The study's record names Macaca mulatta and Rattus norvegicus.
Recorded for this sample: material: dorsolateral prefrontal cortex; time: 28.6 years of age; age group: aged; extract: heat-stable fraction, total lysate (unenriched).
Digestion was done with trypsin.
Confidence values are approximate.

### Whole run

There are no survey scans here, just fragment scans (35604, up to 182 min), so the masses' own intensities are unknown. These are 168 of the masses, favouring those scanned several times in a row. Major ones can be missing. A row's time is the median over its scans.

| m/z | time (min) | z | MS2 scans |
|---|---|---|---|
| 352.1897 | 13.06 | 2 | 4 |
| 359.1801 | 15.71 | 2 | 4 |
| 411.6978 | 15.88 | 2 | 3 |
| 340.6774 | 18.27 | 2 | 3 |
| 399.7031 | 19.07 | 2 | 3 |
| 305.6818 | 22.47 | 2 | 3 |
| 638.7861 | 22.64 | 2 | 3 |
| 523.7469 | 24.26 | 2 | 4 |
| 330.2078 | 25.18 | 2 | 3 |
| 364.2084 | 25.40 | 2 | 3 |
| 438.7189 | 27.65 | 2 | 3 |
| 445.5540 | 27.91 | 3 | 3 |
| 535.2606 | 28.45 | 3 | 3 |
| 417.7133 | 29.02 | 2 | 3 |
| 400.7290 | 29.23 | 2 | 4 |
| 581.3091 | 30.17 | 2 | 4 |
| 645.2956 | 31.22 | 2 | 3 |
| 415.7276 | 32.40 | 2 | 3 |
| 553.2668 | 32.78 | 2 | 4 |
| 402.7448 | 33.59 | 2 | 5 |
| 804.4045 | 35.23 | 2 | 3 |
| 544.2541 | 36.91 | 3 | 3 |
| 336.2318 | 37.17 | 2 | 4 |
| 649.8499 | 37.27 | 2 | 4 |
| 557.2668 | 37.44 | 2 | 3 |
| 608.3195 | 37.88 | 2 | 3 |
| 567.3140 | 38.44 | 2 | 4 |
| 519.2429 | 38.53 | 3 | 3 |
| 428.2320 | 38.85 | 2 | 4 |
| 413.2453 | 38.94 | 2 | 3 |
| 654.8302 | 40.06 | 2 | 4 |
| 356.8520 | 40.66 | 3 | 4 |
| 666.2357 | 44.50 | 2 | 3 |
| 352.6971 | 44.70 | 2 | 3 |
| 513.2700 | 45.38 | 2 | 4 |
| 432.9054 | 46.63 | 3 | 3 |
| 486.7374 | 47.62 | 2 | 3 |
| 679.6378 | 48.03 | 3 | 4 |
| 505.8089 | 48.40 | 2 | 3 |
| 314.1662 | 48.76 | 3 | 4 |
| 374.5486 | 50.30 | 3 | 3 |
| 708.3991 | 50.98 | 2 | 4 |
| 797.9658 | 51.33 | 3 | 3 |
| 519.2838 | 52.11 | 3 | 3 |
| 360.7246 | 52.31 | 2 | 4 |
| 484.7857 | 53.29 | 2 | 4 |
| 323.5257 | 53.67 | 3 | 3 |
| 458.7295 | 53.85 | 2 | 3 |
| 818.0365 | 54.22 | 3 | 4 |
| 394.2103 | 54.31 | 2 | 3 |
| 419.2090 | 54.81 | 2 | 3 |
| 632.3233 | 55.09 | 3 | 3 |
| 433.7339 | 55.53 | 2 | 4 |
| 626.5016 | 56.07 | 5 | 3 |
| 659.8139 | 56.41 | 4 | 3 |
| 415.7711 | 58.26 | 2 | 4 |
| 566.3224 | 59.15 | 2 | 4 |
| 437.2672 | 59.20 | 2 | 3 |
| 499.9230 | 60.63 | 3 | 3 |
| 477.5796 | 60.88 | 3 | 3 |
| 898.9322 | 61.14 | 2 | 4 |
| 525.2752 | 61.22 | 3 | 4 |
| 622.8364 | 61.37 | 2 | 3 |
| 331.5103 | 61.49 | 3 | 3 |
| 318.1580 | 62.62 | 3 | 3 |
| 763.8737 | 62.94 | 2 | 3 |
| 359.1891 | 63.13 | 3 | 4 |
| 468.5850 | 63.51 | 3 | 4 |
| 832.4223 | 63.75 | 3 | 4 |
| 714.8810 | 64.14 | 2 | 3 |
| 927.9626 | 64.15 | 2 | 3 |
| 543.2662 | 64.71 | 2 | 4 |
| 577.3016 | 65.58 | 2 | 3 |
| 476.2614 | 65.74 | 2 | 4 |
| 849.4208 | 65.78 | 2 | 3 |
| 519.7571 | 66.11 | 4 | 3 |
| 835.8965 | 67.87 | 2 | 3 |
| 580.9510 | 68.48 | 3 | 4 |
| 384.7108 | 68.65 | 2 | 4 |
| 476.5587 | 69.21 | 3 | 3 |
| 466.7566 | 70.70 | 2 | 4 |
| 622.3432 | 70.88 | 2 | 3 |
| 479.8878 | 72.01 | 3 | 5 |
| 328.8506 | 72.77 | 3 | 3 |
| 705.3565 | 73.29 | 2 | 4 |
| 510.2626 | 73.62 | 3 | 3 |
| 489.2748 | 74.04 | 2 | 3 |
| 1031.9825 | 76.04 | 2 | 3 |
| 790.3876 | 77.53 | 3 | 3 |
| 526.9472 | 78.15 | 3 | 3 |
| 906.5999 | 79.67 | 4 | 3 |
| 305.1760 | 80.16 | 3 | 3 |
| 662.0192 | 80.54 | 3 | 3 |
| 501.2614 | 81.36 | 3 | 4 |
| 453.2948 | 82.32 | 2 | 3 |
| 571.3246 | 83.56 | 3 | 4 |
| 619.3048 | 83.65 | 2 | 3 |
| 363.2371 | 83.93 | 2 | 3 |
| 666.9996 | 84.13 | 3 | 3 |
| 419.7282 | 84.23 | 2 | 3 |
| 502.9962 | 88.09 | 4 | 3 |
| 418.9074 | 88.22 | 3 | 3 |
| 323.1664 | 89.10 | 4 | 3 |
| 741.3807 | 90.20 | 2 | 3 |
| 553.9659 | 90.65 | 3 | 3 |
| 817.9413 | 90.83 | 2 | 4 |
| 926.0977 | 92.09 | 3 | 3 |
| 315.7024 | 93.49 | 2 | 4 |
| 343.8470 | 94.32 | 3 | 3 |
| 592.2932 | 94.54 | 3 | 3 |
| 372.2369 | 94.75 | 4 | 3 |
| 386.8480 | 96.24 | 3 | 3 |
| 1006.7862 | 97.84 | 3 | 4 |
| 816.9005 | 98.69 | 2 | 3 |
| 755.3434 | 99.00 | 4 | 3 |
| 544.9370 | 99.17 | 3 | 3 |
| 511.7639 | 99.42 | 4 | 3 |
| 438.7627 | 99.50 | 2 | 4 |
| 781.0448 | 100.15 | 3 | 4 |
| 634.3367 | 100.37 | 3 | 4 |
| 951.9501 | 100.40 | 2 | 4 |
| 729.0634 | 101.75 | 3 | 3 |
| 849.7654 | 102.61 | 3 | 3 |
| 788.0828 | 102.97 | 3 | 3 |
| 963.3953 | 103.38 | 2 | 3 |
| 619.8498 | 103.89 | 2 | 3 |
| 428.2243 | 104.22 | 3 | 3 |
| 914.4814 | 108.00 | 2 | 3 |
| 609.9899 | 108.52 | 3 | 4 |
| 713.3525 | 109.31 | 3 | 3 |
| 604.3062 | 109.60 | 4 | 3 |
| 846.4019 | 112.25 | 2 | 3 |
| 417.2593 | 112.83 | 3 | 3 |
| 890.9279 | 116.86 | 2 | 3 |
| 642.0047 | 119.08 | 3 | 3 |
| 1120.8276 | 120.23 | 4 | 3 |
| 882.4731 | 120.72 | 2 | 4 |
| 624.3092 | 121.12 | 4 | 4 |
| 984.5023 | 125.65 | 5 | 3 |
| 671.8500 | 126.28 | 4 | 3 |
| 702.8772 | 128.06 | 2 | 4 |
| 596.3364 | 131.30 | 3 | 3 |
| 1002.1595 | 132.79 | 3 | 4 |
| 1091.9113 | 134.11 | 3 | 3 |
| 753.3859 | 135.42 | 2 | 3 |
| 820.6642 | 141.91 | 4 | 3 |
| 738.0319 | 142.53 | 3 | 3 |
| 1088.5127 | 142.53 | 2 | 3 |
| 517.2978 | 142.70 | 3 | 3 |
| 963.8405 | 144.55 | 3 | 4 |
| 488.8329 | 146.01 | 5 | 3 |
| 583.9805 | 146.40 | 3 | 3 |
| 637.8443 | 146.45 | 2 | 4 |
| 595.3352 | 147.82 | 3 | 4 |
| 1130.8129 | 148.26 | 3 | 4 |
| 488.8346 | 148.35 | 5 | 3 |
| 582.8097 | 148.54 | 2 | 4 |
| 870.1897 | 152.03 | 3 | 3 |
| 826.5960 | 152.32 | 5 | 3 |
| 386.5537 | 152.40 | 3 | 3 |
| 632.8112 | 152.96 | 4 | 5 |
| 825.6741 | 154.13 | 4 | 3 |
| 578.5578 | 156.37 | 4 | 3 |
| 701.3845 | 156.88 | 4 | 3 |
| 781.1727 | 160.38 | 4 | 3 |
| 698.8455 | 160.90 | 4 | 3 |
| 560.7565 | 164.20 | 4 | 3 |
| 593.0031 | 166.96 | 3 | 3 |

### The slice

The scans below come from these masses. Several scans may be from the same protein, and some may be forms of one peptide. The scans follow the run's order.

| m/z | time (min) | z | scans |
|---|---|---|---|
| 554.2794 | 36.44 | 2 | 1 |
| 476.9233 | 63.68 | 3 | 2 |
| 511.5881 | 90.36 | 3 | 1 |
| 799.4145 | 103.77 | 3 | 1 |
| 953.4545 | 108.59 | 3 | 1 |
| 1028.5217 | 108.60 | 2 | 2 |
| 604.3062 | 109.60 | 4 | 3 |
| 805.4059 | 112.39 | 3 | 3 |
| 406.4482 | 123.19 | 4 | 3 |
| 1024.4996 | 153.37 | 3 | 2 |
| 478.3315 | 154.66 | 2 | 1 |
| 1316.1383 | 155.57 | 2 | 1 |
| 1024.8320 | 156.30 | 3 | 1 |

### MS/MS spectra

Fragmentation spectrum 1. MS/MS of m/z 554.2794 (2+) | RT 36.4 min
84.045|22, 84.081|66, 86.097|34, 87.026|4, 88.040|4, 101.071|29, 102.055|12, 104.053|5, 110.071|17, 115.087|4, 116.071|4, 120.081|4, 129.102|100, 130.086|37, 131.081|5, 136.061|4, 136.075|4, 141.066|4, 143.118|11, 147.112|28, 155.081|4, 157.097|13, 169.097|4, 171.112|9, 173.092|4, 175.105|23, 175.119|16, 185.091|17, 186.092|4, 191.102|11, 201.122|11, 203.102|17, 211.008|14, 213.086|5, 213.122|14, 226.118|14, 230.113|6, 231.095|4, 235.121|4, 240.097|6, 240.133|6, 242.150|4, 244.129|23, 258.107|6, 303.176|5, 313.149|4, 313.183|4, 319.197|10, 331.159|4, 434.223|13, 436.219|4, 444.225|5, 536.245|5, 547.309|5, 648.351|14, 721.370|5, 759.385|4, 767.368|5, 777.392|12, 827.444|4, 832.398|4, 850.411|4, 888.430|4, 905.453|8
Candidates:
1. TTQETIDKTA | near certain
Peaks accounted for:
84.045|22 [imm E-H2O], 84.081|66 [imm K-NH3], 86.097|34 [imm L/I], 87.026|4 [?], 88.040|4 [imm D], 101.071|29 [imm Q], 102.055|12 [imm E], 104.053|5 [?], 110.071|17 [?], 115.087|4 [?], 116.071|4 [?], 120.081|4 [?], 129.102|100 [?], 130.086|37 [?], 131.081|5 [?], 136.061|4 [?], 136.075|4 [?], 141.066|4 [?], 143.118|11 [?], 147.112|28 [?], 155.081|4 [?], 157.097|13 [?], 169.097|4 [?], 171.112|9 [?], 173.092|4 [y2-H2O], 175.105|23 [a2], 175.119|16 [?], 185.091|17 [b2-H2O], 186.092|4 [?], 191.102|11 [y2], 201.122|11 [?], 203.102|17 [b2], 211.008|14 [?], 213.086|5 [?], 213.122|14 [?], 226.118|14 [?], 230.113|6 [?], 231.095|4 [?], 235.121|4 [?], 240.097|6 [?], 240.133|6 [?], 242.150|4 [?], 244.129|23 [?], 258.107|6 [?], 303.176|5 [?], 313.149|4 [b3-H2O], 313.183|4 [?], 319.197|10 [y3], 331.159|4 [b3], 434.223|13 [y4], 436.219|4 [?], 444.225|5 [y8-H2O++], 536.245|5 [?], 547.309|5 [y5], 648.351|14 [y6], 721.370|5 [?], 759.385|4 [y7-H2O], 767.368|5 [?], 777.392|12 [y7], 827.444|4 [?], 832.398|4 [?], 850.411|4 [?], 888.430|4 [y8-NH3], 905.453|8 [y8]

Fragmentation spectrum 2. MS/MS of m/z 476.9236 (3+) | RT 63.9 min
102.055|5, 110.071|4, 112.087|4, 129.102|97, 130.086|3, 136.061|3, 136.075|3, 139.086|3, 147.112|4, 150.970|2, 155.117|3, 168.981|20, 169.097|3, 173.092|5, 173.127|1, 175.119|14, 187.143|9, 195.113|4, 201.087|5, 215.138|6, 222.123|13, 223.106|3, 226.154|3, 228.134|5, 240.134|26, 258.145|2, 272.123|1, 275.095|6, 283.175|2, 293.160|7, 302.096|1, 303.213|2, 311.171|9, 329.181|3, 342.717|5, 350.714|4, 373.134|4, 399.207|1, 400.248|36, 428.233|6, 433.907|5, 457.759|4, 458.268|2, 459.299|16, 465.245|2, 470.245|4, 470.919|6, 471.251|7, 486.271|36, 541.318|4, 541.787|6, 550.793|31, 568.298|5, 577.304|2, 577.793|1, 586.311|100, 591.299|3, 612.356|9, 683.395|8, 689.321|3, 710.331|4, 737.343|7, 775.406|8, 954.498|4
Candidates:
1. EKAEGDVAALNRR | near certain
Peaks accounted for:
102.055|5 [a1], 110.071|4 [?], 112.087|4 [imm R-NH3], 129.102|97 [?], 130.086|3 [?], 136.061|3 [?], 136.075|3 [?], 139.086|3 [?], 147.112|4 [?], 150.970|2 [?], 155.117|3 [?], 168.981|20 [?], 169.097|3 [?], 173.092|5 [int AE-CO], 173.127|1 [?], 175.119|14 [y1], 187.143|9 [?], 195.113|4 [?], 201.087|5 [int AE], 215.138|6 [?], 222.123|13 [?], 223.106|3 [?], 226.154|3 [?], 228.134|5 [int LN], 240.134|26 [b2-H2O], 258.145|2 [b2], 272.123|1 [int GDV], 275.095|6 [?], 283.175|2 [?], 293.160|7 [?], 302.096|1 [int EGD], 303.213|2 [?], 311.171|9 [b3-H2O], 329.181|3 [b3], 342.717|5 [?], 350.714|4 [y6++], 373.134|4 [int AEGD], 399.207|1 [?], 400.248|36 [y7++], 428.233|6 [y3-NH3], 433.907|5 [y12+++], 457.759|4 [y8++], 458.268|2 [?], 459.299|16 [?], 465.245|2 [?], 470.245|4 [?], 470.919|6 [precursor-H2O+++], 471.251|7 [precursor-NH3+++], 486.271|36 [y9++], 541.318|4 [y4-NH3], 541.787|6 [y10-H2O++], 550.793|31 [y10++], 568.298|5 [?], 577.304|2 [y11-H2O++], 577.793|1 [y11-NH3++], 586.311|100 [y11++], 591.299|3 [?], 612.356|9 [y5-NH3], 683.395|8 [y6-NH3], 689.321|3 [?], 710.331|4 [?], 737.343|7 [?], 775.406|8 [?], 954.498|4 [?]

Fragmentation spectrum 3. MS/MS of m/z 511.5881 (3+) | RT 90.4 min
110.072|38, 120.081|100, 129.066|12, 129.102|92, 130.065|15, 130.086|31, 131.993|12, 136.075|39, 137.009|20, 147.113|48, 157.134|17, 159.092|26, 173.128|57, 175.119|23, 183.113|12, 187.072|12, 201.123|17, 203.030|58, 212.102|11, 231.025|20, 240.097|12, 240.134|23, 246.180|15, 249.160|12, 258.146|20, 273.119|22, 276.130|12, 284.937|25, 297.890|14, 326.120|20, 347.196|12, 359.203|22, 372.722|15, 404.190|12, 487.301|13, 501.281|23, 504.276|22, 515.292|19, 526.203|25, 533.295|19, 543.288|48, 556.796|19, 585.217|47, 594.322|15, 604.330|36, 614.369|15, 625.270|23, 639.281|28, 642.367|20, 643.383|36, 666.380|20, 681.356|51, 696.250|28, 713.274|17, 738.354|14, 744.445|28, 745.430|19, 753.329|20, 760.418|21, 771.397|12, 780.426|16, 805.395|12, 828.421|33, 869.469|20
Candidates:
1. SWHDVQVSNAYVK | near certain
Peaks accounted for:
110.072|38 [imm H], 120.081|100 [?], 129.066|12 [?], 129.102|92 [y1-H2O], 130.065|15 [?], 130.086|31 [y1-NH3], 131.993|12 [?], 136.075|39 [imm Y], 137.009|20 [?], 147.113|48 [y1], 157.134|17 [?], 159.092|26 [imm W], 173.128|57 [?], 175.119|23 [?], 183.113|12 [?], 187.072|12 [?], 201.123|17 [?], 203.030|58 [?], 212.102|11 [?], 231.025|20 [?], 240.097|12 [?], 240.134|23 [?], 246.180|15 [y2], 249.160|12 [?], 258.146|20 [?], 273.119|22 [int SNA], 276.130|12 [?], 284.937|25 [?], 297.890|14 [?], 326.120|20 [?], 347.196|12 [?], 359.203|22 [?], 372.722|15 [?], 404.190|12 [?], 487.301|13 [?], 501.281|23 [?], 504.276|22 [y9++], 515.292|19 [?], 526.203|25 [b4], 533.295|19 [?], 543.288|48 [?], 556.796|19 [?], 585.217|47 [?], 594.322|15 [y5], 604.330|36 [?], 614.369|15 [?], 625.270|23 [b5], 639.281|28 [?], 642.367|20 [?], 643.383|36 [?], 666.380|20 [?], 681.356|51 [y6], 696.250|28 [?], 713.274|17 [?], 738.354|14 [?], 744.445|28 [?], 745.430|19 [?], 753.329|20 [b6], 760.418|21 [?], 771.397|12 [?], 780.426|16 [y7], 805.395|12 [?], 828.421|33 [?], 869.469|20 [?]
Looks chimeric with: TREGVVQGVASVAEK, 3+, precursor 510.62. Ions: y5 at 533.295, b5 at 543.288, y6 at 604.330, y8 at 760.418

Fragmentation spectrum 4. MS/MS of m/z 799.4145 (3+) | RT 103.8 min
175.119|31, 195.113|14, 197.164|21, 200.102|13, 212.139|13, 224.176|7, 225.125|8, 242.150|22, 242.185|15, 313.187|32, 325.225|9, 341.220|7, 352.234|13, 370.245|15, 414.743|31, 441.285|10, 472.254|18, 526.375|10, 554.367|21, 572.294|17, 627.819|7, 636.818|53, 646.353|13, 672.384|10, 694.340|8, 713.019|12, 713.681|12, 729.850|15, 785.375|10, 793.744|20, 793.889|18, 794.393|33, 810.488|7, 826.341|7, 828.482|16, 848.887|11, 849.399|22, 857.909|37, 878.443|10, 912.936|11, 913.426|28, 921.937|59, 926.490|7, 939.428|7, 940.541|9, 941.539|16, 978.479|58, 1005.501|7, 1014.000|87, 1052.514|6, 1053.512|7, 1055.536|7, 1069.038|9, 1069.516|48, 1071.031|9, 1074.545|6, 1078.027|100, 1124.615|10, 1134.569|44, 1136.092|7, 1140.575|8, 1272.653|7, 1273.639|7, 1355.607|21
Candidates:
1. KIQALQQQADEAEDRAQGLQR | near certain
Peaks accounted for:
175.119|31 [y1], 195.113|14 [?], 197.164|21 [?], 200.102|13 [int QA], 212.139|13 [b4-H2O++], 224.176|7 [b2-H2O], 225.125|8 [?], 242.150|22 [int IQ], 242.185|15 [b2], 313.187|32 [int IQA], 325.225|9 [?], 341.220|7 [?], 352.234|13 [b3-H2O], 370.245|15 [b3], 414.743|31 [y7++], 441.285|10 [b4], 472.254|18 [y8++], 526.375|10 [a5], 554.367|21 [b5], 572.294|17 [y10++], 627.819|7 [y11-H2O++], 636.818|53 [y11++], 646.353|13 [?], 672.384|10 [y6], 694.340|8 [y12++], 713.019|12 [?], 713.681|12 [?], 729.850|15 [y13++], 785.375|10 [y14-NH3++], 793.744|20 [precursor-NH3+++], 793.889|18 [y14++], 794.393|33 [y14++ isotope], 810.488|7 [b7], 826.341|7 [?], 828.482|16 [y7], 848.887|11 [?], 849.399|22 [y15-NH3++], 857.909|37 [y15++], 878.443|10 [?], 912.936|11 [y16-H2O++], 913.426|28 [y16-NH3++], 921.937|59 [y16++], 926.490|7 [y8-NH3], 939.428|7 [?], 940.541|9 [?], 941.539|16 [?], 978.479|58 [y17++], 1005.501|7 [?], 1014.000|87 [y18++], 1052.514|6 [?], 1053.512|7 [?], 1055.536|7 [y9-NH3], 1069.038|9 [y19-H2O++], 1069.516|48 [y19-NH3++], 1071.031|9 [?], 1074.545|6 [?], 1078.027|100 [y19++], 1124.615|10 [b10], 1134.569|44 [y20++], 1136.092|7 [?], 1140.575|8 [?], 1272.653|7 [?], 1273.639|7 [?], 1355.607|21 [?]

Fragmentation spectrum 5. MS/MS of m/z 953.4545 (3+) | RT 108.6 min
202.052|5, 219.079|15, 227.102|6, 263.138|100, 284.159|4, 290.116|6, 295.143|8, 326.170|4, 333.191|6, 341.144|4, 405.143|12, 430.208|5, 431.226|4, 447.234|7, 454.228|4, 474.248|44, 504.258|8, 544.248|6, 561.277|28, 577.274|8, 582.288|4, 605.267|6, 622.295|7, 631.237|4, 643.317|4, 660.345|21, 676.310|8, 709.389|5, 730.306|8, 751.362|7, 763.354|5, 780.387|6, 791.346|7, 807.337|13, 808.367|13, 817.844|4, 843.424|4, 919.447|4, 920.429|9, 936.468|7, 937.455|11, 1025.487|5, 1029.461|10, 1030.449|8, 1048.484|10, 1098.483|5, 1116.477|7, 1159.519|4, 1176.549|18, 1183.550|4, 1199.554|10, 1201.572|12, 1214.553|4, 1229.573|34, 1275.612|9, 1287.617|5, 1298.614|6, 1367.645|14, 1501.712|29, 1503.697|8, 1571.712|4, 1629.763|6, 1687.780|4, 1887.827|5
Candidates:
1. VVGDRENGSDSLPSSAGSGDKPLSDPAPF | very likely
Peaks accounted for:
202.052|5 [?], 219.079|15 [?], 227.102|6 [?], 263.138|100 [y2], 284.159|4 [?], 290.116|6 [?], 295.143|8 [?], 326.170|4 [?], 333.191|6 [?], 341.144|4 [?], 405.143|12 [?], 430.208|5 [?], 431.226|4 [y4], 447.234|7 [?], 454.228|4 [?], 474.248|44 [?], 504.258|8 [?], 544.248|6 [?], 561.277|28 [?], 577.274|8 [?], 582.288|4 [?], 605.267|6 [?], 622.295|7 [?], 631.237|4 [?], 643.317|4 [?], 660.345|21 [?], 676.310|8 [?], 709.389|5 [?], 730.306|8 [?], 751.362|7 [?], 763.354|5 [?], 780.387|6 [?], 791.346|7 [?], 807.337|13 [?], 808.367|13 [?], 817.844|4 [?], 843.424|4 [y8], 919.447|4 [?], 920.429|9 [y28+++], 936.468|7 [?], 937.455|11 [?], 1025.487|5 [?], 1029.461|10 [b10], 1030.449|8 [?], 1048.484|10 [b22-NH3++], 1098.483|5 [b11-H2O], 1116.477|7 [b11], 1159.519|4 [?], 1176.549|18 [?], 1183.550|4 [?], 1199.554|10 [?], 1201.572|12 [a12], 1214.553|4 [b25++], 1229.573|34 [b12], 1275.612|9 [?], 1287.617|5 [y13], 1298.614|6 [b27++], 1367.645|14 [?], 1501.712|29 [?], 1503.697|8 [?], 1571.712|4 [b16], 1629.763|6 [y17], 1687.780|4 [?], 1887.827|5 [b20]

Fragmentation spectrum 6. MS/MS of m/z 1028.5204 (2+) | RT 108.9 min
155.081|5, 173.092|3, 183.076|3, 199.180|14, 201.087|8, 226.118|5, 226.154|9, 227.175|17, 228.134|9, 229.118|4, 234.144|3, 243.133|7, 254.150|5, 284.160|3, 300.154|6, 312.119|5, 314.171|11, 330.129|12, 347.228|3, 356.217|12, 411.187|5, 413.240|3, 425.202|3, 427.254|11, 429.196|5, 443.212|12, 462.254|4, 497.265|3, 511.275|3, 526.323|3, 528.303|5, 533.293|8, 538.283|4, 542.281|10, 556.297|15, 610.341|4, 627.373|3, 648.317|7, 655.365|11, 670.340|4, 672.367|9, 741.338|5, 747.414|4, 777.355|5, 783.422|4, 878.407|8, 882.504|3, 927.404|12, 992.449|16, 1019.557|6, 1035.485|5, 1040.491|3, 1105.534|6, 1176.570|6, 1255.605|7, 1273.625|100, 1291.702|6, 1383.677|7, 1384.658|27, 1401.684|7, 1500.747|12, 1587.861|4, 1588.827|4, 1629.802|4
Candidates:
1. LLEAEVQPAINTEDADLSK | very likely
Peaks accounted for:
155.081|5 [?], 173.092|3 [int EA-CO], 183.076|3 [int EA-H2O], 199.180|14 [a2], 201.087|8 [int EA], 226.118|5 [int QP], 226.154|9 [?], 227.175|17 [b2], 228.134|9 [int VQ], 229.118|4 [int EV], 234.144|3 [y2], 243.133|7 [int LE], 254.150|5 [?], 284.160|3 [?], 300.154|6 [int AEV], 312.119|5 [int EAE-H2O], 314.171|11 [int LEA], 330.129|12 [int EAE], 347.228|3 [y3], 356.217|12 [b3], 411.187|5 [?], 413.240|3 [?], 425.202|3 [?], 427.254|11 [b4], 429.196|5 [int EAEV], 443.212|12 [int LEAE], 462.254|4 [y4], 497.265|3 [?], 511.275|3 [?], 526.323|3 [?], 528.303|5 [a5], 533.293|8 [y5], 538.283|4 [b5-H2O], 542.281|10 [?], 556.297|15 [b5], 610.341|4 [?], 627.373|3 [a6], 648.317|7 [y6], 655.365|11 [b6], 670.340|4 [?], 672.367|9 [?], 741.338|5 [?], 747.414|4 [?], 777.355|5 [y7], 783.422|4 [b7], 878.407|8 [y8], 882.504|3 [?], 927.404|12 [?], 992.449|16 [y9], 1019.557|6 [?], 1035.485|5 [?], 1040.491|3 [?], 1105.534|6 [y10], 1176.570|6 [y11], 1255.605|7 [y12-H2O], 1273.625|100 [y12], 1291.702|6 [?], 1383.677|7 [y13-H2O], 1384.658|27 [y13-NH3], 1401.684|7 [y13], 1500.747|12 [y14], 1587.861|4 [?], 1588.827|4 [?], 1629.802|4 [y15]

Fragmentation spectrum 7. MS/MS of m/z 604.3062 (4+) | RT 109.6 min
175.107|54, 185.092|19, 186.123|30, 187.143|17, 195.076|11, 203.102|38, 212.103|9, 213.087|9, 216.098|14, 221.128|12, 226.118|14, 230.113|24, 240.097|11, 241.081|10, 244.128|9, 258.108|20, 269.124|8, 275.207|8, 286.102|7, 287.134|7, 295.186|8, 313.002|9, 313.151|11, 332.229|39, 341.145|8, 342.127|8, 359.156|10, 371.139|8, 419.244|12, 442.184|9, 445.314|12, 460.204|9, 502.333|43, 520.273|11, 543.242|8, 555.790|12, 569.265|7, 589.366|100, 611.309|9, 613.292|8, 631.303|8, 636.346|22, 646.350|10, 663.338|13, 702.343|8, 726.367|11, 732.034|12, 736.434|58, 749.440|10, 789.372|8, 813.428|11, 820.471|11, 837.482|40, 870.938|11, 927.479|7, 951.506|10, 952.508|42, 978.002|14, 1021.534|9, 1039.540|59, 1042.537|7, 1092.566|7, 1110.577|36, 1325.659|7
Candidates:
1. TTQETIDKTASQASDTFSGIGKK | near certain
Peaks accounted for:
175.107|54 [a2], 185.092|19 [b2-H2O], 186.123|30 [int GK], 187.143|17 [?], 195.076|11 [?], 203.102|38 [b2], 212.103|9 [int TQ-H2O], 213.087|9 [?], 216.098|14 [int SQ], 221.128|12 [?], 226.118|14 [?], 230.113|24 [int TQ], 240.097|11 [int QE-H2O], 241.081|10 [?], 244.128|9 [int DK], 258.108|20 [int QE], 269.124|8 [int ASQ-H2O], 275.207|8 [y2], 286.102|7 [?], 287.134|7 [int ASQ], 295.186|8 [y6++], 313.002|9 [?], 313.151|11 [b3-H2O], 332.229|39 [y3], 341.145|8 [int TQE-H2O], 342.127|8 [?], 359.156|10 [int TQE], 371.139|8 [?], 419.244|12 [y8++], 442.184|9 [?], 445.314|12 [y4], 460.204|9 [b4], 502.333|43 [y5], 520.273|11 [y10++], 543.242|8 [b5-H2O], 555.790|12 [y11++], 569.265|7 [?], 589.366|100 [y6], 611.309|9 [y12-NH3++], 613.292|8 [?], 631.303|8 [?], 636.346|22 [?], 646.350|10 [?], 663.338|13 [y13++], 702.343|8 [?], 726.367|11 [?], 732.034|12 [?], 736.434|58 [y7], 749.440|10 [?], 789.372|8 [?], 813.428|11 [y16++], 820.471|11 [?], 837.482|40 [y8], 870.938|11 [y17++], 927.479|7 [y18++], 951.506|10 [?], 952.508|42 [y9], 978.002|14 [y19++], 1021.534|9 [y10-H2O], 1039.540|59 [y10], 1042.537|7 [y20++], 1092.566|7 [y11-H2O], 1110.577|36 [y11], 1325.659|7 [y13]

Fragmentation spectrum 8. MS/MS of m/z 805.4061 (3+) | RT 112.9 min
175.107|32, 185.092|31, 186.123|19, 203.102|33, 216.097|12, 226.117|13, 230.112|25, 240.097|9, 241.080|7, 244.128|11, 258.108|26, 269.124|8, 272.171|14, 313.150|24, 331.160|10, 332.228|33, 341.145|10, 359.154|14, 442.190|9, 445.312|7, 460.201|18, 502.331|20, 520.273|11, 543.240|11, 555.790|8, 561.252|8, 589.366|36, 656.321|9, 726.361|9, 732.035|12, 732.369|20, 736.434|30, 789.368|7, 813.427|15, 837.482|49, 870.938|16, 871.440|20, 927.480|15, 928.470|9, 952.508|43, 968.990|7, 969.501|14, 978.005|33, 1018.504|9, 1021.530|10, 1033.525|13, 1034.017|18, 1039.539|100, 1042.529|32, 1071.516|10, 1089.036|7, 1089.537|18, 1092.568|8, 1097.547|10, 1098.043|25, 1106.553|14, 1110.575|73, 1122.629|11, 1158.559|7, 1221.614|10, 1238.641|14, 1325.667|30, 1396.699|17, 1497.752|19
Same neutral mass as scan 7, at another charge, but 3 min later. Shared peaks include that scan's y11, y11++, y13, y16++, y17++, y18++, y19++ and y20++.
Candidates:
1. TTQETIDKTASQASDTFSGIGKK | near certain
Peaks accounted for:
175.107|32 [a2], 185.092|31 [b2-H2O], 186.123|19 [int GK], 203.102|33 [b2], 216.097|12 [int SQ], 226.117|13 [?], 230.112|25 [int TQ], 240.097|9 [int QE-H2O], 241.080|7 [?], 244.128|11 [int DK], 258.108|26 [int QE], 269.124|8 [?], 272.171|14 [?], 313.150|24 [b3-H2O], 331.160|10 [b3], 332.228|33 [y3], 341.145|10 [int TQE-H2O], 359.154|14 [int TQE], 442.190|9 [b4-H2O], 445.312|7 [y4], 460.201|18 [b4], 502.331|20 [y5], 520.273|11 [y10++], 543.240|11 [b5-H2O], 555.790|8 [y11++], 561.252|8 [b5], 589.366|36 [y6], 656.321|9 [b6-H2O], 726.361|9 [?], 732.035|12 [?], 732.369|20 [?], 736.434|30 [y7], 789.368|7 [b7], 813.427|15 [y16++], 837.482|49 [y8], 870.938|16 [y17++], 871.440|20 [y17++ isotope], 927.480|15 [y18++], 928.470|9 [?], 952.508|43 [y9], 968.990|7 [?], 969.501|14 [?], 978.005|33 [y19++], 1018.504|9 [b9], 1021.530|10 [y10-H2O], 1033.525|13 [y20-H2O++], 1034.017|18 [y20-NH3++], 1039.539|100 [y10], 1042.529|32 [y20++], 1071.516|10 [?], 1089.036|7 [?], 1089.537|18 [b10], 1092.568|8 [y11-H2O], 1097.547|10 [y21-H2O++], 1098.043|25 [y21-NH3++], 1106.553|14 [y21++], 1110.575|73 [y11], 1122.629|11 [?], 1158.559|7 [b11-H2O], 1221.614|10 [y12-NH3], 1238.641|14 [y12], 1325.667|30 [y13], 1396.699|17 [y14], 1497.752|19 [y15]

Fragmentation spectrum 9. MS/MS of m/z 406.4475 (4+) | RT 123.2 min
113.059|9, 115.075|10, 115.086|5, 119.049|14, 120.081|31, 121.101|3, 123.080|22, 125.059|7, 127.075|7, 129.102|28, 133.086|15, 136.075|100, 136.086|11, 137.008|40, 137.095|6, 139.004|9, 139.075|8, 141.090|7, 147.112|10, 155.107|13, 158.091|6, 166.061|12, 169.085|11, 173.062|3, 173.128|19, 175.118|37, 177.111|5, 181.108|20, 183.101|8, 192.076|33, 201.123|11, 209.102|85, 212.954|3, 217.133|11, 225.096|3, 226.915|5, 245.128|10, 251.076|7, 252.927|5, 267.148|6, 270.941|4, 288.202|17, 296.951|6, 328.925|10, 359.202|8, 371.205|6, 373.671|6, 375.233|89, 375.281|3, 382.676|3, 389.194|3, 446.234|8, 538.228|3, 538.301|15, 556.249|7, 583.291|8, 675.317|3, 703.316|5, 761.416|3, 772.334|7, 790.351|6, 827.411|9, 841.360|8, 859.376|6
Candidates:
1. AHPFSHSFSSYSIR | very likely
Peaks accounted for:
113.059|9 [?], 115.075|10 [?], 115.086|5 [?], 119.049|14 [?], 120.081|31 [imm F], 121.101|3 [?], 123.080|22 [?], 125.059|7 [?], 127.075|7 [?], 129.102|28 [?], 133.086|15 [?], 136.075|100 [imm Y], 136.086|11 [?], 137.008|40 [?], 137.095|6 [?], 139.004|9 [?], 139.075|8 [?], 141.090|7 [?], 147.112|10 [?], 155.107|13 [?], 158.091|6 [y1-NH3], 166.061|12 [?], 169.085|11 [?], 173.062|3 [?], 173.128|19 [int SI-CO], 175.118|37 [y1], 177.111|5 [?], 181.108|20 [a2], 183.101|8 [?], 192.076|33 [?], 201.123|11 [int SI], 209.102|85 [b2], 212.954|3 [?], 217.133|11 [int PF-CO], 225.096|3 [int SH], 226.915|5 [?], 245.128|10 [int PF], 251.076|7 [?], 252.927|5 [?], 267.148|6 [?], 270.941|4 [?], 288.202|17 [y2], 296.951|6 [?], 328.925|10 [?], 359.202|8 [?], 371.205|6 [?], 373.671|6 [b7-H2O++], 375.233|89 [y3], 375.281|3 [?], 382.676|3 [b7++], 389.194|3 [?], 446.234|8 [?], 538.228|3 [?], 538.301|15 [y4], 556.249|7 [int PFSHS], 583.291|8 [?], 675.317|3 [?], 703.316|5 [int PFSHSF], 761.416|3 [?], 772.334|7 [?], 790.351|6 [?], 827.411|9 [?], 841.360|8 [?], 859.376|6 [?]

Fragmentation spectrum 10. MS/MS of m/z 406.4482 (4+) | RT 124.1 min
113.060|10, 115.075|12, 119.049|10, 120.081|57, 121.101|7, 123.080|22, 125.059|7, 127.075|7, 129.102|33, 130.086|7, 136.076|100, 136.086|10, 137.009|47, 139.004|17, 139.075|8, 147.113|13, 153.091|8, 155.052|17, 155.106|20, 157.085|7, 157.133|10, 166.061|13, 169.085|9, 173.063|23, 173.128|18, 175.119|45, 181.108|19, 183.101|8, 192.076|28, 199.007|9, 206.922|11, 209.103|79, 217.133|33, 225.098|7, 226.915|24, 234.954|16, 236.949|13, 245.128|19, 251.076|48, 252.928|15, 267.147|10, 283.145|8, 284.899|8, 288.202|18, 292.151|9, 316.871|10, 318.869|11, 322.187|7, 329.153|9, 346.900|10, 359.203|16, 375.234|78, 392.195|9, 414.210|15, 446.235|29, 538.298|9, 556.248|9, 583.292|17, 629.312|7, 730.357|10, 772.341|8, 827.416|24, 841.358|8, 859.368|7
The same precursor as scan 9. The peaks in common include scan 9's b2, y1, y2, y3 and y4.
Candidates:
1. AHPFSHSFSSYSIR | very likely
Peaks accounted for:
113.060|10 [?], 115.075|12 [?], 119.049|10 [?], 120.081|57 [imm F], 121.101|7 [?], 123.080|22 [?], 125.059|7 [?], 127.075|7 [?], 129.102|33 [?], 130.086|7 [?], 136.076|100 [imm Y], 136.086|10 [?], 137.009|47 [?], 139.004|17 [?], 139.075|8 [?], 147.113|13 [?], 153.091|8 [?], 155.052|17 [?], 155.106|20 [?], 157.085|7 [?], 157.133|10 [?], 166.061|13 [?], 169.085|9 [?], 173.063|23 [?], 173.128|18 [?], 175.119|45 [y1], 181.108|19 [a2], 183.101|8 [?], 192.076|28 [?], 199.007|9 [?], 206.922|11 [?], 209.103|79 [b2], 217.133|33 [?], 225.098|7 [?], 226.915|24 [?], 234.954|16 [?], 236.949|13 [?], 245.128|19 [?], 251.076|48 [?], 252.928|15 [?], 267.147|10 [?], 283.145|8 [?], 284.899|8 [?], 288.202|18 [y2], 292.151|9 [?], 316.871|10 [?], 318.869|11 [?], 322.187|7 [?], 329.153|9 [?], 346.900|10 [?], 359.203|16 [?], 375.234|78 [y3], 392.195|9 [?], 414.210|15 [?], 446.235|29 [?], 538.298|9 [y4], 556.248|9 [int PFSHS], 583.292|17 [?], 629.312|7 [?], 730.357|10 [?], 772.341|8 [?], 827.416|24 [?], 841.358|8 [?], 859.368|7 [?]

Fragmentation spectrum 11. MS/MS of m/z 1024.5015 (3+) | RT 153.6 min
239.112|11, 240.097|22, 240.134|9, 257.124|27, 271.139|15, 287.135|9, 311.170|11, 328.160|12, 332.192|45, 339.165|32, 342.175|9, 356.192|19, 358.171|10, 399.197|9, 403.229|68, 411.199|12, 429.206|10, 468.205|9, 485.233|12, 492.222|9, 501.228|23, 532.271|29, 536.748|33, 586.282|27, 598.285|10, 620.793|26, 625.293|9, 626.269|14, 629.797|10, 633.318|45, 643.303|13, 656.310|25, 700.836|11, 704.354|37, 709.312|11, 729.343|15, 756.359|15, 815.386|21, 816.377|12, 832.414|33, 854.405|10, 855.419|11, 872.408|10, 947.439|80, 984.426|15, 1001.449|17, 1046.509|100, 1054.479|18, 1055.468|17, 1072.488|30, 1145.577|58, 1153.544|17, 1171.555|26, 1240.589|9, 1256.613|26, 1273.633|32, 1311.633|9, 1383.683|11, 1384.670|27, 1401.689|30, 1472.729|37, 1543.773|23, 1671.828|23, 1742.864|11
Candidates:
1. QQVEGTTQEAVSAAGAAAQQVVDQATEAGQK | near certain
Peaks accounted for:
239.112|11 [b2-H2O], 240.097|22 [b2-NH3], 240.134|9 [?], 257.124|27 [b2], 271.139|15 [int AAQ], 287.135|9 [int SAAG], 311.170|11 [?], 328.160|12 [int AQQ], 332.192|45 [y3], 339.165|32 [b3-NH3], 342.175|9 [int AAAQ], 356.192|19 [b3], 358.171|10 [?], 399.197|9 [int AAQQ], 403.229|68 [y4], 411.199|12 [?], 429.206|10 [?], 468.205|9 [b4-NH3], 485.233|12 [b4], 492.222|9 [?], 501.228|23 [?], 532.271|29 [y5], 536.748|33 [?], 586.282|27 [?], 598.285|10 [?], 620.793|26 [?], 625.293|9 [b6-H2O], 626.269|14 [?], 629.797|10 [?], 633.318|45 [y6], 643.303|13 [b6], 656.310|25 [?], 700.836|11 [?], 704.354|37 [y7], 709.312|11 [?], 729.343|15 [?], 756.359|15 [?], 815.386|21 [y8-NH3], 816.377|12 [?], 832.414|33 [y8], 854.405|10 [b8-H2O], 855.419|11 [?], 872.408|10 [b8], 947.439|80 [y9], 984.426|15 [b9-NH3], 1001.449|17 [b9], 1046.509|100 [y10], 1054.479|18 [b10-H2O], 1055.468|17 [b10-NH3], 1072.488|30 [b10], 1145.577|58 [y11], 1153.544|17 [b11-H2O], 1171.555|26 [b11], 1240.589|9 [?], 1256.613|26 [y12-NH3], 1273.633|32 [y12], 1311.633|9 [?], 1383.683|11 [y13-H2O], 1384.670|27 [y13-NH3], 1401.689|30 [y13], 1472.729|37 [y14], 1543.773|23 [y15], 1671.828|23 [y17], 1742.864|11 [y18]

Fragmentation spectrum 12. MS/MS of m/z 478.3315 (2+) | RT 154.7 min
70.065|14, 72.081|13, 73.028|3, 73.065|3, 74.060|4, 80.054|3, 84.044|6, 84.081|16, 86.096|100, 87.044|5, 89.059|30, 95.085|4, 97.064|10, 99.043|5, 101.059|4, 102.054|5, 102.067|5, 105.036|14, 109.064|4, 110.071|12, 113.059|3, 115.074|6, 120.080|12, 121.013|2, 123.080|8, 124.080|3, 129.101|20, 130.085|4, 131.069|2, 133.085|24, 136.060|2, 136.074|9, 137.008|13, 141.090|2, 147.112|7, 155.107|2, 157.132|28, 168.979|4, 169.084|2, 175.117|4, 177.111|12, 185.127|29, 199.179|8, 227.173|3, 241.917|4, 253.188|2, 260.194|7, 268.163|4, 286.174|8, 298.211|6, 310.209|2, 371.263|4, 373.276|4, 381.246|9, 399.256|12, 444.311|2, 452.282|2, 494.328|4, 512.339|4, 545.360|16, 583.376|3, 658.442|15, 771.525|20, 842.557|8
Candidates:
1. LALLTAILK | near certain
Peaks accounted for:
70.065|14 [?], 72.081|13 [?], 73.028|3 [?], 73.065|3 [?], 74.060|4 [imm T], 80.054|3 [?], 84.044|6 [?], 84.081|16 [imm K-NH3], 86.096|100 [imm L/I], 87.044|5 [?], 89.059|30 [?], 95.085|4 [?], 97.064|10 [?], 99.043|5 [?], 101.059|4 [?], 102.054|5 [?], 102.067|5 [?], 105.036|14 [?], 109.064|4 [?], 110.071|12 [?], 113.059|3 [?], 115.074|6 [?], 120.080|12 [?], 121.013|2 [?], 123.080|8 [?], 124.080|3 [?], 129.101|20 [y1-H2O], 130.085|4 [y1-NH3], 131.069|2 [?], 133.085|24 [?], 136.060|2 [?], 136.074|9 [?], 137.008|13 [?], 141.090|2 [?], 147.112|7 [y1], 155.107|2 [?], 157.132|28 [a2], 168.979|4 [?], 169.084|2 [?], 175.117|4 [?], 177.111|12 [?], 185.127|29 [b2], 199.179|8 [int LL-CO], 227.173|3 [int LL], 241.917|4 [?], 253.188|2 [?], 260.194|7 [y2], 268.163|4 [int LTA-H2O], 286.174|8 [int LTA], 298.211|6 [b3], 310.209|2 [?], 371.263|4 [?], 373.276|4 [y3], 381.246|9 [?], 399.256|12 [int ALLT], 444.311|2 [y4], 452.282|2 [?], 494.328|4 [b5-H2O], 512.339|4 [b5], 545.360|16 [y5], 583.376|3 [b6], 658.442|15 [y6], 771.525|20 [y7], 842.557|8 [y8]

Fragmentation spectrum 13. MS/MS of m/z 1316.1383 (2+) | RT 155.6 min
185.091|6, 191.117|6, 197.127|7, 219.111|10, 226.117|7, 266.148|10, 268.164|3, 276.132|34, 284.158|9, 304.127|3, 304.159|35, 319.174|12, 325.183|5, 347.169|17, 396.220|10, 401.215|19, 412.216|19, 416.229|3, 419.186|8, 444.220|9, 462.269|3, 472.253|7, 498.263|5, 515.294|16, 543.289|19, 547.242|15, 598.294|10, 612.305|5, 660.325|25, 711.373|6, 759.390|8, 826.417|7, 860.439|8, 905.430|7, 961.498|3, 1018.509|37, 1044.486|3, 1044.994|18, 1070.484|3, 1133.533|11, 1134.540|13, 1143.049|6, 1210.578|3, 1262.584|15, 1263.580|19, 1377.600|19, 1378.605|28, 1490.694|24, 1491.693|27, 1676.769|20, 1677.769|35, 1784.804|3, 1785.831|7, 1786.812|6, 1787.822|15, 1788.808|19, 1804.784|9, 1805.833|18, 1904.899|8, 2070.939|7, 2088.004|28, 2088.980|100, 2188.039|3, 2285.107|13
Candidates:
1. AFGAPVPSVQ(deam)WLDEDGTTVLQDER | very likely
Peaks accounted for:
185.091|6 [int PS], 191.117|6 [a2], 197.127|7 [int PV], 219.111|10 [b2], 226.117|7 [int GAP], 266.148|10 [int VPS-H2O], 268.164|3 [int APV], 276.132|34 [b3], 284.158|9 [int VPS], 304.127|3 [?], 304.159|35 [y2], 319.174|12 [a4], 325.183|5 [int GAPV], 347.169|17 [b4], 396.220|10 [?], 401.215|19 [?], 412.216|19 [?], 416.229|3 [a5], 419.186|8 [y3], 444.220|9 [b5], 462.269|3 [?], 472.253|7 [?], 498.263|5 [?], 515.294|16 [a6], 543.289|19 [b6], 547.242|15 [y4], 598.294|10 [?], 612.305|5 [?], 660.325|25 [y5], 711.373|6 [?], 759.390|8 [y6], 826.417|7 [?], 860.439|8 [y7], 905.430|7 [?], 961.498|3 [y8], 1018.509|37 [y9], 1044.486|3 [?], 1044.994|18 [y18++], 1070.484|3 [?], 1133.533|11 [y10], 1134.540|13 [y20-NH3++], 1143.049|6 [y20++], 1210.578|3 [?], 1262.584|15 [y11], 1263.580|19 [y11 isotope], 1377.600|19 [y12], 1378.605|28 [y12 isotope], 1490.694|24 [y13], 1491.693|27 [y13 isotope], 1676.769|20 [y14], 1677.769|35 [y14 isotope], 1784.804|3 [?], 1785.831|7 [?], 1786.812|6 [?], 1787.822|15 [y15-H2O], 1788.808|19 [y15-NH3], 1804.784|9 [?], 1805.833|18 [y15], 1904.899|8 [y16], 2070.939|7 [y18-H2O], 2088.004|28 [?], 2088.980|100 [y18], 2188.039|3 [y19], 2285.107|13 [y20]

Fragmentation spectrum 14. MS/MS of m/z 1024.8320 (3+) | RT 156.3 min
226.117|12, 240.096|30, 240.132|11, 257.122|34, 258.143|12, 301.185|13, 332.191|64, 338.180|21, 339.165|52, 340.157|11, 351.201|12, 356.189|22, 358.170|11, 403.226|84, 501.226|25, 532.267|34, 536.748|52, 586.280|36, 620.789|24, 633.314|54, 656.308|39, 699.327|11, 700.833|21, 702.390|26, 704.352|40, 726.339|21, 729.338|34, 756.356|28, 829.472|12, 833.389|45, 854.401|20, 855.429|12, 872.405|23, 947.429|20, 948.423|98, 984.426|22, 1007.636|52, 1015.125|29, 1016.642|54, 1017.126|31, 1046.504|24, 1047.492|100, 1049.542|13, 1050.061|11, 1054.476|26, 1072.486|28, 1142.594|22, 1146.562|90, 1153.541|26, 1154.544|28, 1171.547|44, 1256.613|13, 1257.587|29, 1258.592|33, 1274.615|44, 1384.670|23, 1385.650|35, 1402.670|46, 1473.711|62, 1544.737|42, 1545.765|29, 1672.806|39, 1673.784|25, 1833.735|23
Relative to scan 11, the neutral mass is about 0.99 Da heavier. Shared peaks include scan 11's b8, b10, b11, y3, y4, y5, y6 and y7. Shifted by that mass: scan 11's y8 to 833.389, y9 to 948.423, y10 to 1047.492, y11 to 1146.562, y12 to 1274.615.
Candidates:
1. QQVEGTTQEAVSAAGAAAQQVVDQ(deam)ATEAGQK | near certain
Peaks accounted for:
226.117|12 [?], 240.096|30 [b2-NH3], 240.132|11 [?], 257.122|34 [b2], 258.143|12 [y2-NH3], 301.185|13 [?], 332.191|64 [y3], 338.180|21 [b3-H2O], 339.165|52 [b3-NH3], 340.157|11 [?], 351.201|12 [?], 356.189|22 [b3], 358.170|11 [?], 403.226|84 [y4], 501.226|25 [?], 532.267|34 [y5], 536.748|52 [?], 586.280|36 [?], 620.789|24 [?], 633.314|54 [y6], 656.308|39 [?], 699.327|11 [?], 700.833|21 [?], 702.390|26 [?], 704.352|40 [y7], 726.339|21 [b7-H2O], 729.338|34 [?], 756.356|28 [?], 829.472|12 [?], 833.389|45 [y8], 854.401|20 [b8-H2O], 855.429|12 [?], 872.405|23 [b8], 947.429|20 [?], 948.423|98 [y9], 984.426|22 [b9-NH3], 1007.636|52 [?], 1015.125|29 [?], 1016.642|54 [?], 1017.126|31 [?], 1046.504|24 [?], 1047.492|100 [y10], 1049.542|13 [?], 1050.061|11 [?], 1054.476|26 [b10-H2O], 1072.486|28 [b10], 1142.594|22 [?], 1146.562|90 [y11], 1153.541|26 [b11-H2O], 1154.544|28 [b11-H2O isotope], 1171.547|44 [b11], 1256.613|13 [y12-H2O], 1257.587|29 [y12-NH3], 1258.592|33 [b12], 1274.615|44 [y12], 1384.670|23 [y13-H2O], 1385.650|35 [y13-NH3], 1402.670|46 [y13], 1473.711|62 [y14], 1544.737|42 [y15], 1545.765|29 [?], 1672.806|39 [y17], 1673.784|25 [?], 1833.735|23 [?]

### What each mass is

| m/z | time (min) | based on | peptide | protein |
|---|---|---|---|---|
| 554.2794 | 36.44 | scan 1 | TTQETIDKTA | C10orf116 |
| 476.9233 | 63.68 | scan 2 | EKAEGDVAALNRR | Tropomyosin alpha-4 chain (A0A5F8APT4) |
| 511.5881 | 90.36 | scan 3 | SWHDVQVSNAYVK | Tumor protein D54 (A0A8J8XTN6) |
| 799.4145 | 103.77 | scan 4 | KIQALQQQADEAEDRAQGLQR | Tropomyosin alpha-4 chain (A0A5F8APT4) |
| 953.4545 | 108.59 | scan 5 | VVGDRENGSDSLPSSAGSGDKPLSDPAPF | a variant or close relative of Tumor protein D54 (A0A8J8XTN6) |
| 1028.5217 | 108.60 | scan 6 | LLEAEVQPAINTEDADLSK | AKAP5 |
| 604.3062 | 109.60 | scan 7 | TTQETIDKTASQASDTFSGIGKK | C10orf116 |
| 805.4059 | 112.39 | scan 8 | TTQETIDKTASQASDTFSGIGKK | C10orf116 |
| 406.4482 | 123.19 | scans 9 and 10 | AHPFSHSFSSYSIR | Tumor protein D54 (A0A8J8XTN6) |
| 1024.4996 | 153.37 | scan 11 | QQVEGTTQEAVSAAGAAAQQVVDQATEAGQK | C10orf116 |
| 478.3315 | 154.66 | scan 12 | LALLTAILK | MLIP |
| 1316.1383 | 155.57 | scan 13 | AFGAPVPSVQ(deam)WLDEDGTTVLQDER | L1CAM |
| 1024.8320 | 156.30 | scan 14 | QQVEGTTQEAVSAAGAAAQQVVDQ(deam)ATEAGQK | C10orf116 |

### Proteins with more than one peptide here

- Scans 1, 7, 8, 11 and 14: 3 peptides of Adipose specific 2 (C10orf116, H9Z3L2). These scans cover residues 11-41 and 49-71 of its 76 residues.
- Scans 2 and 4: 2 peptides of Tropomyosin alpha-4 chain (A0A5F8APT4). These scans cover residues 13-33 and 43-55 of its 247 residues.
- Scans 3, 5, 9 and 10: 3 peptides of Tumor protein D54 (EGK_02172, A0A8J8XTN6) or of its close relatives.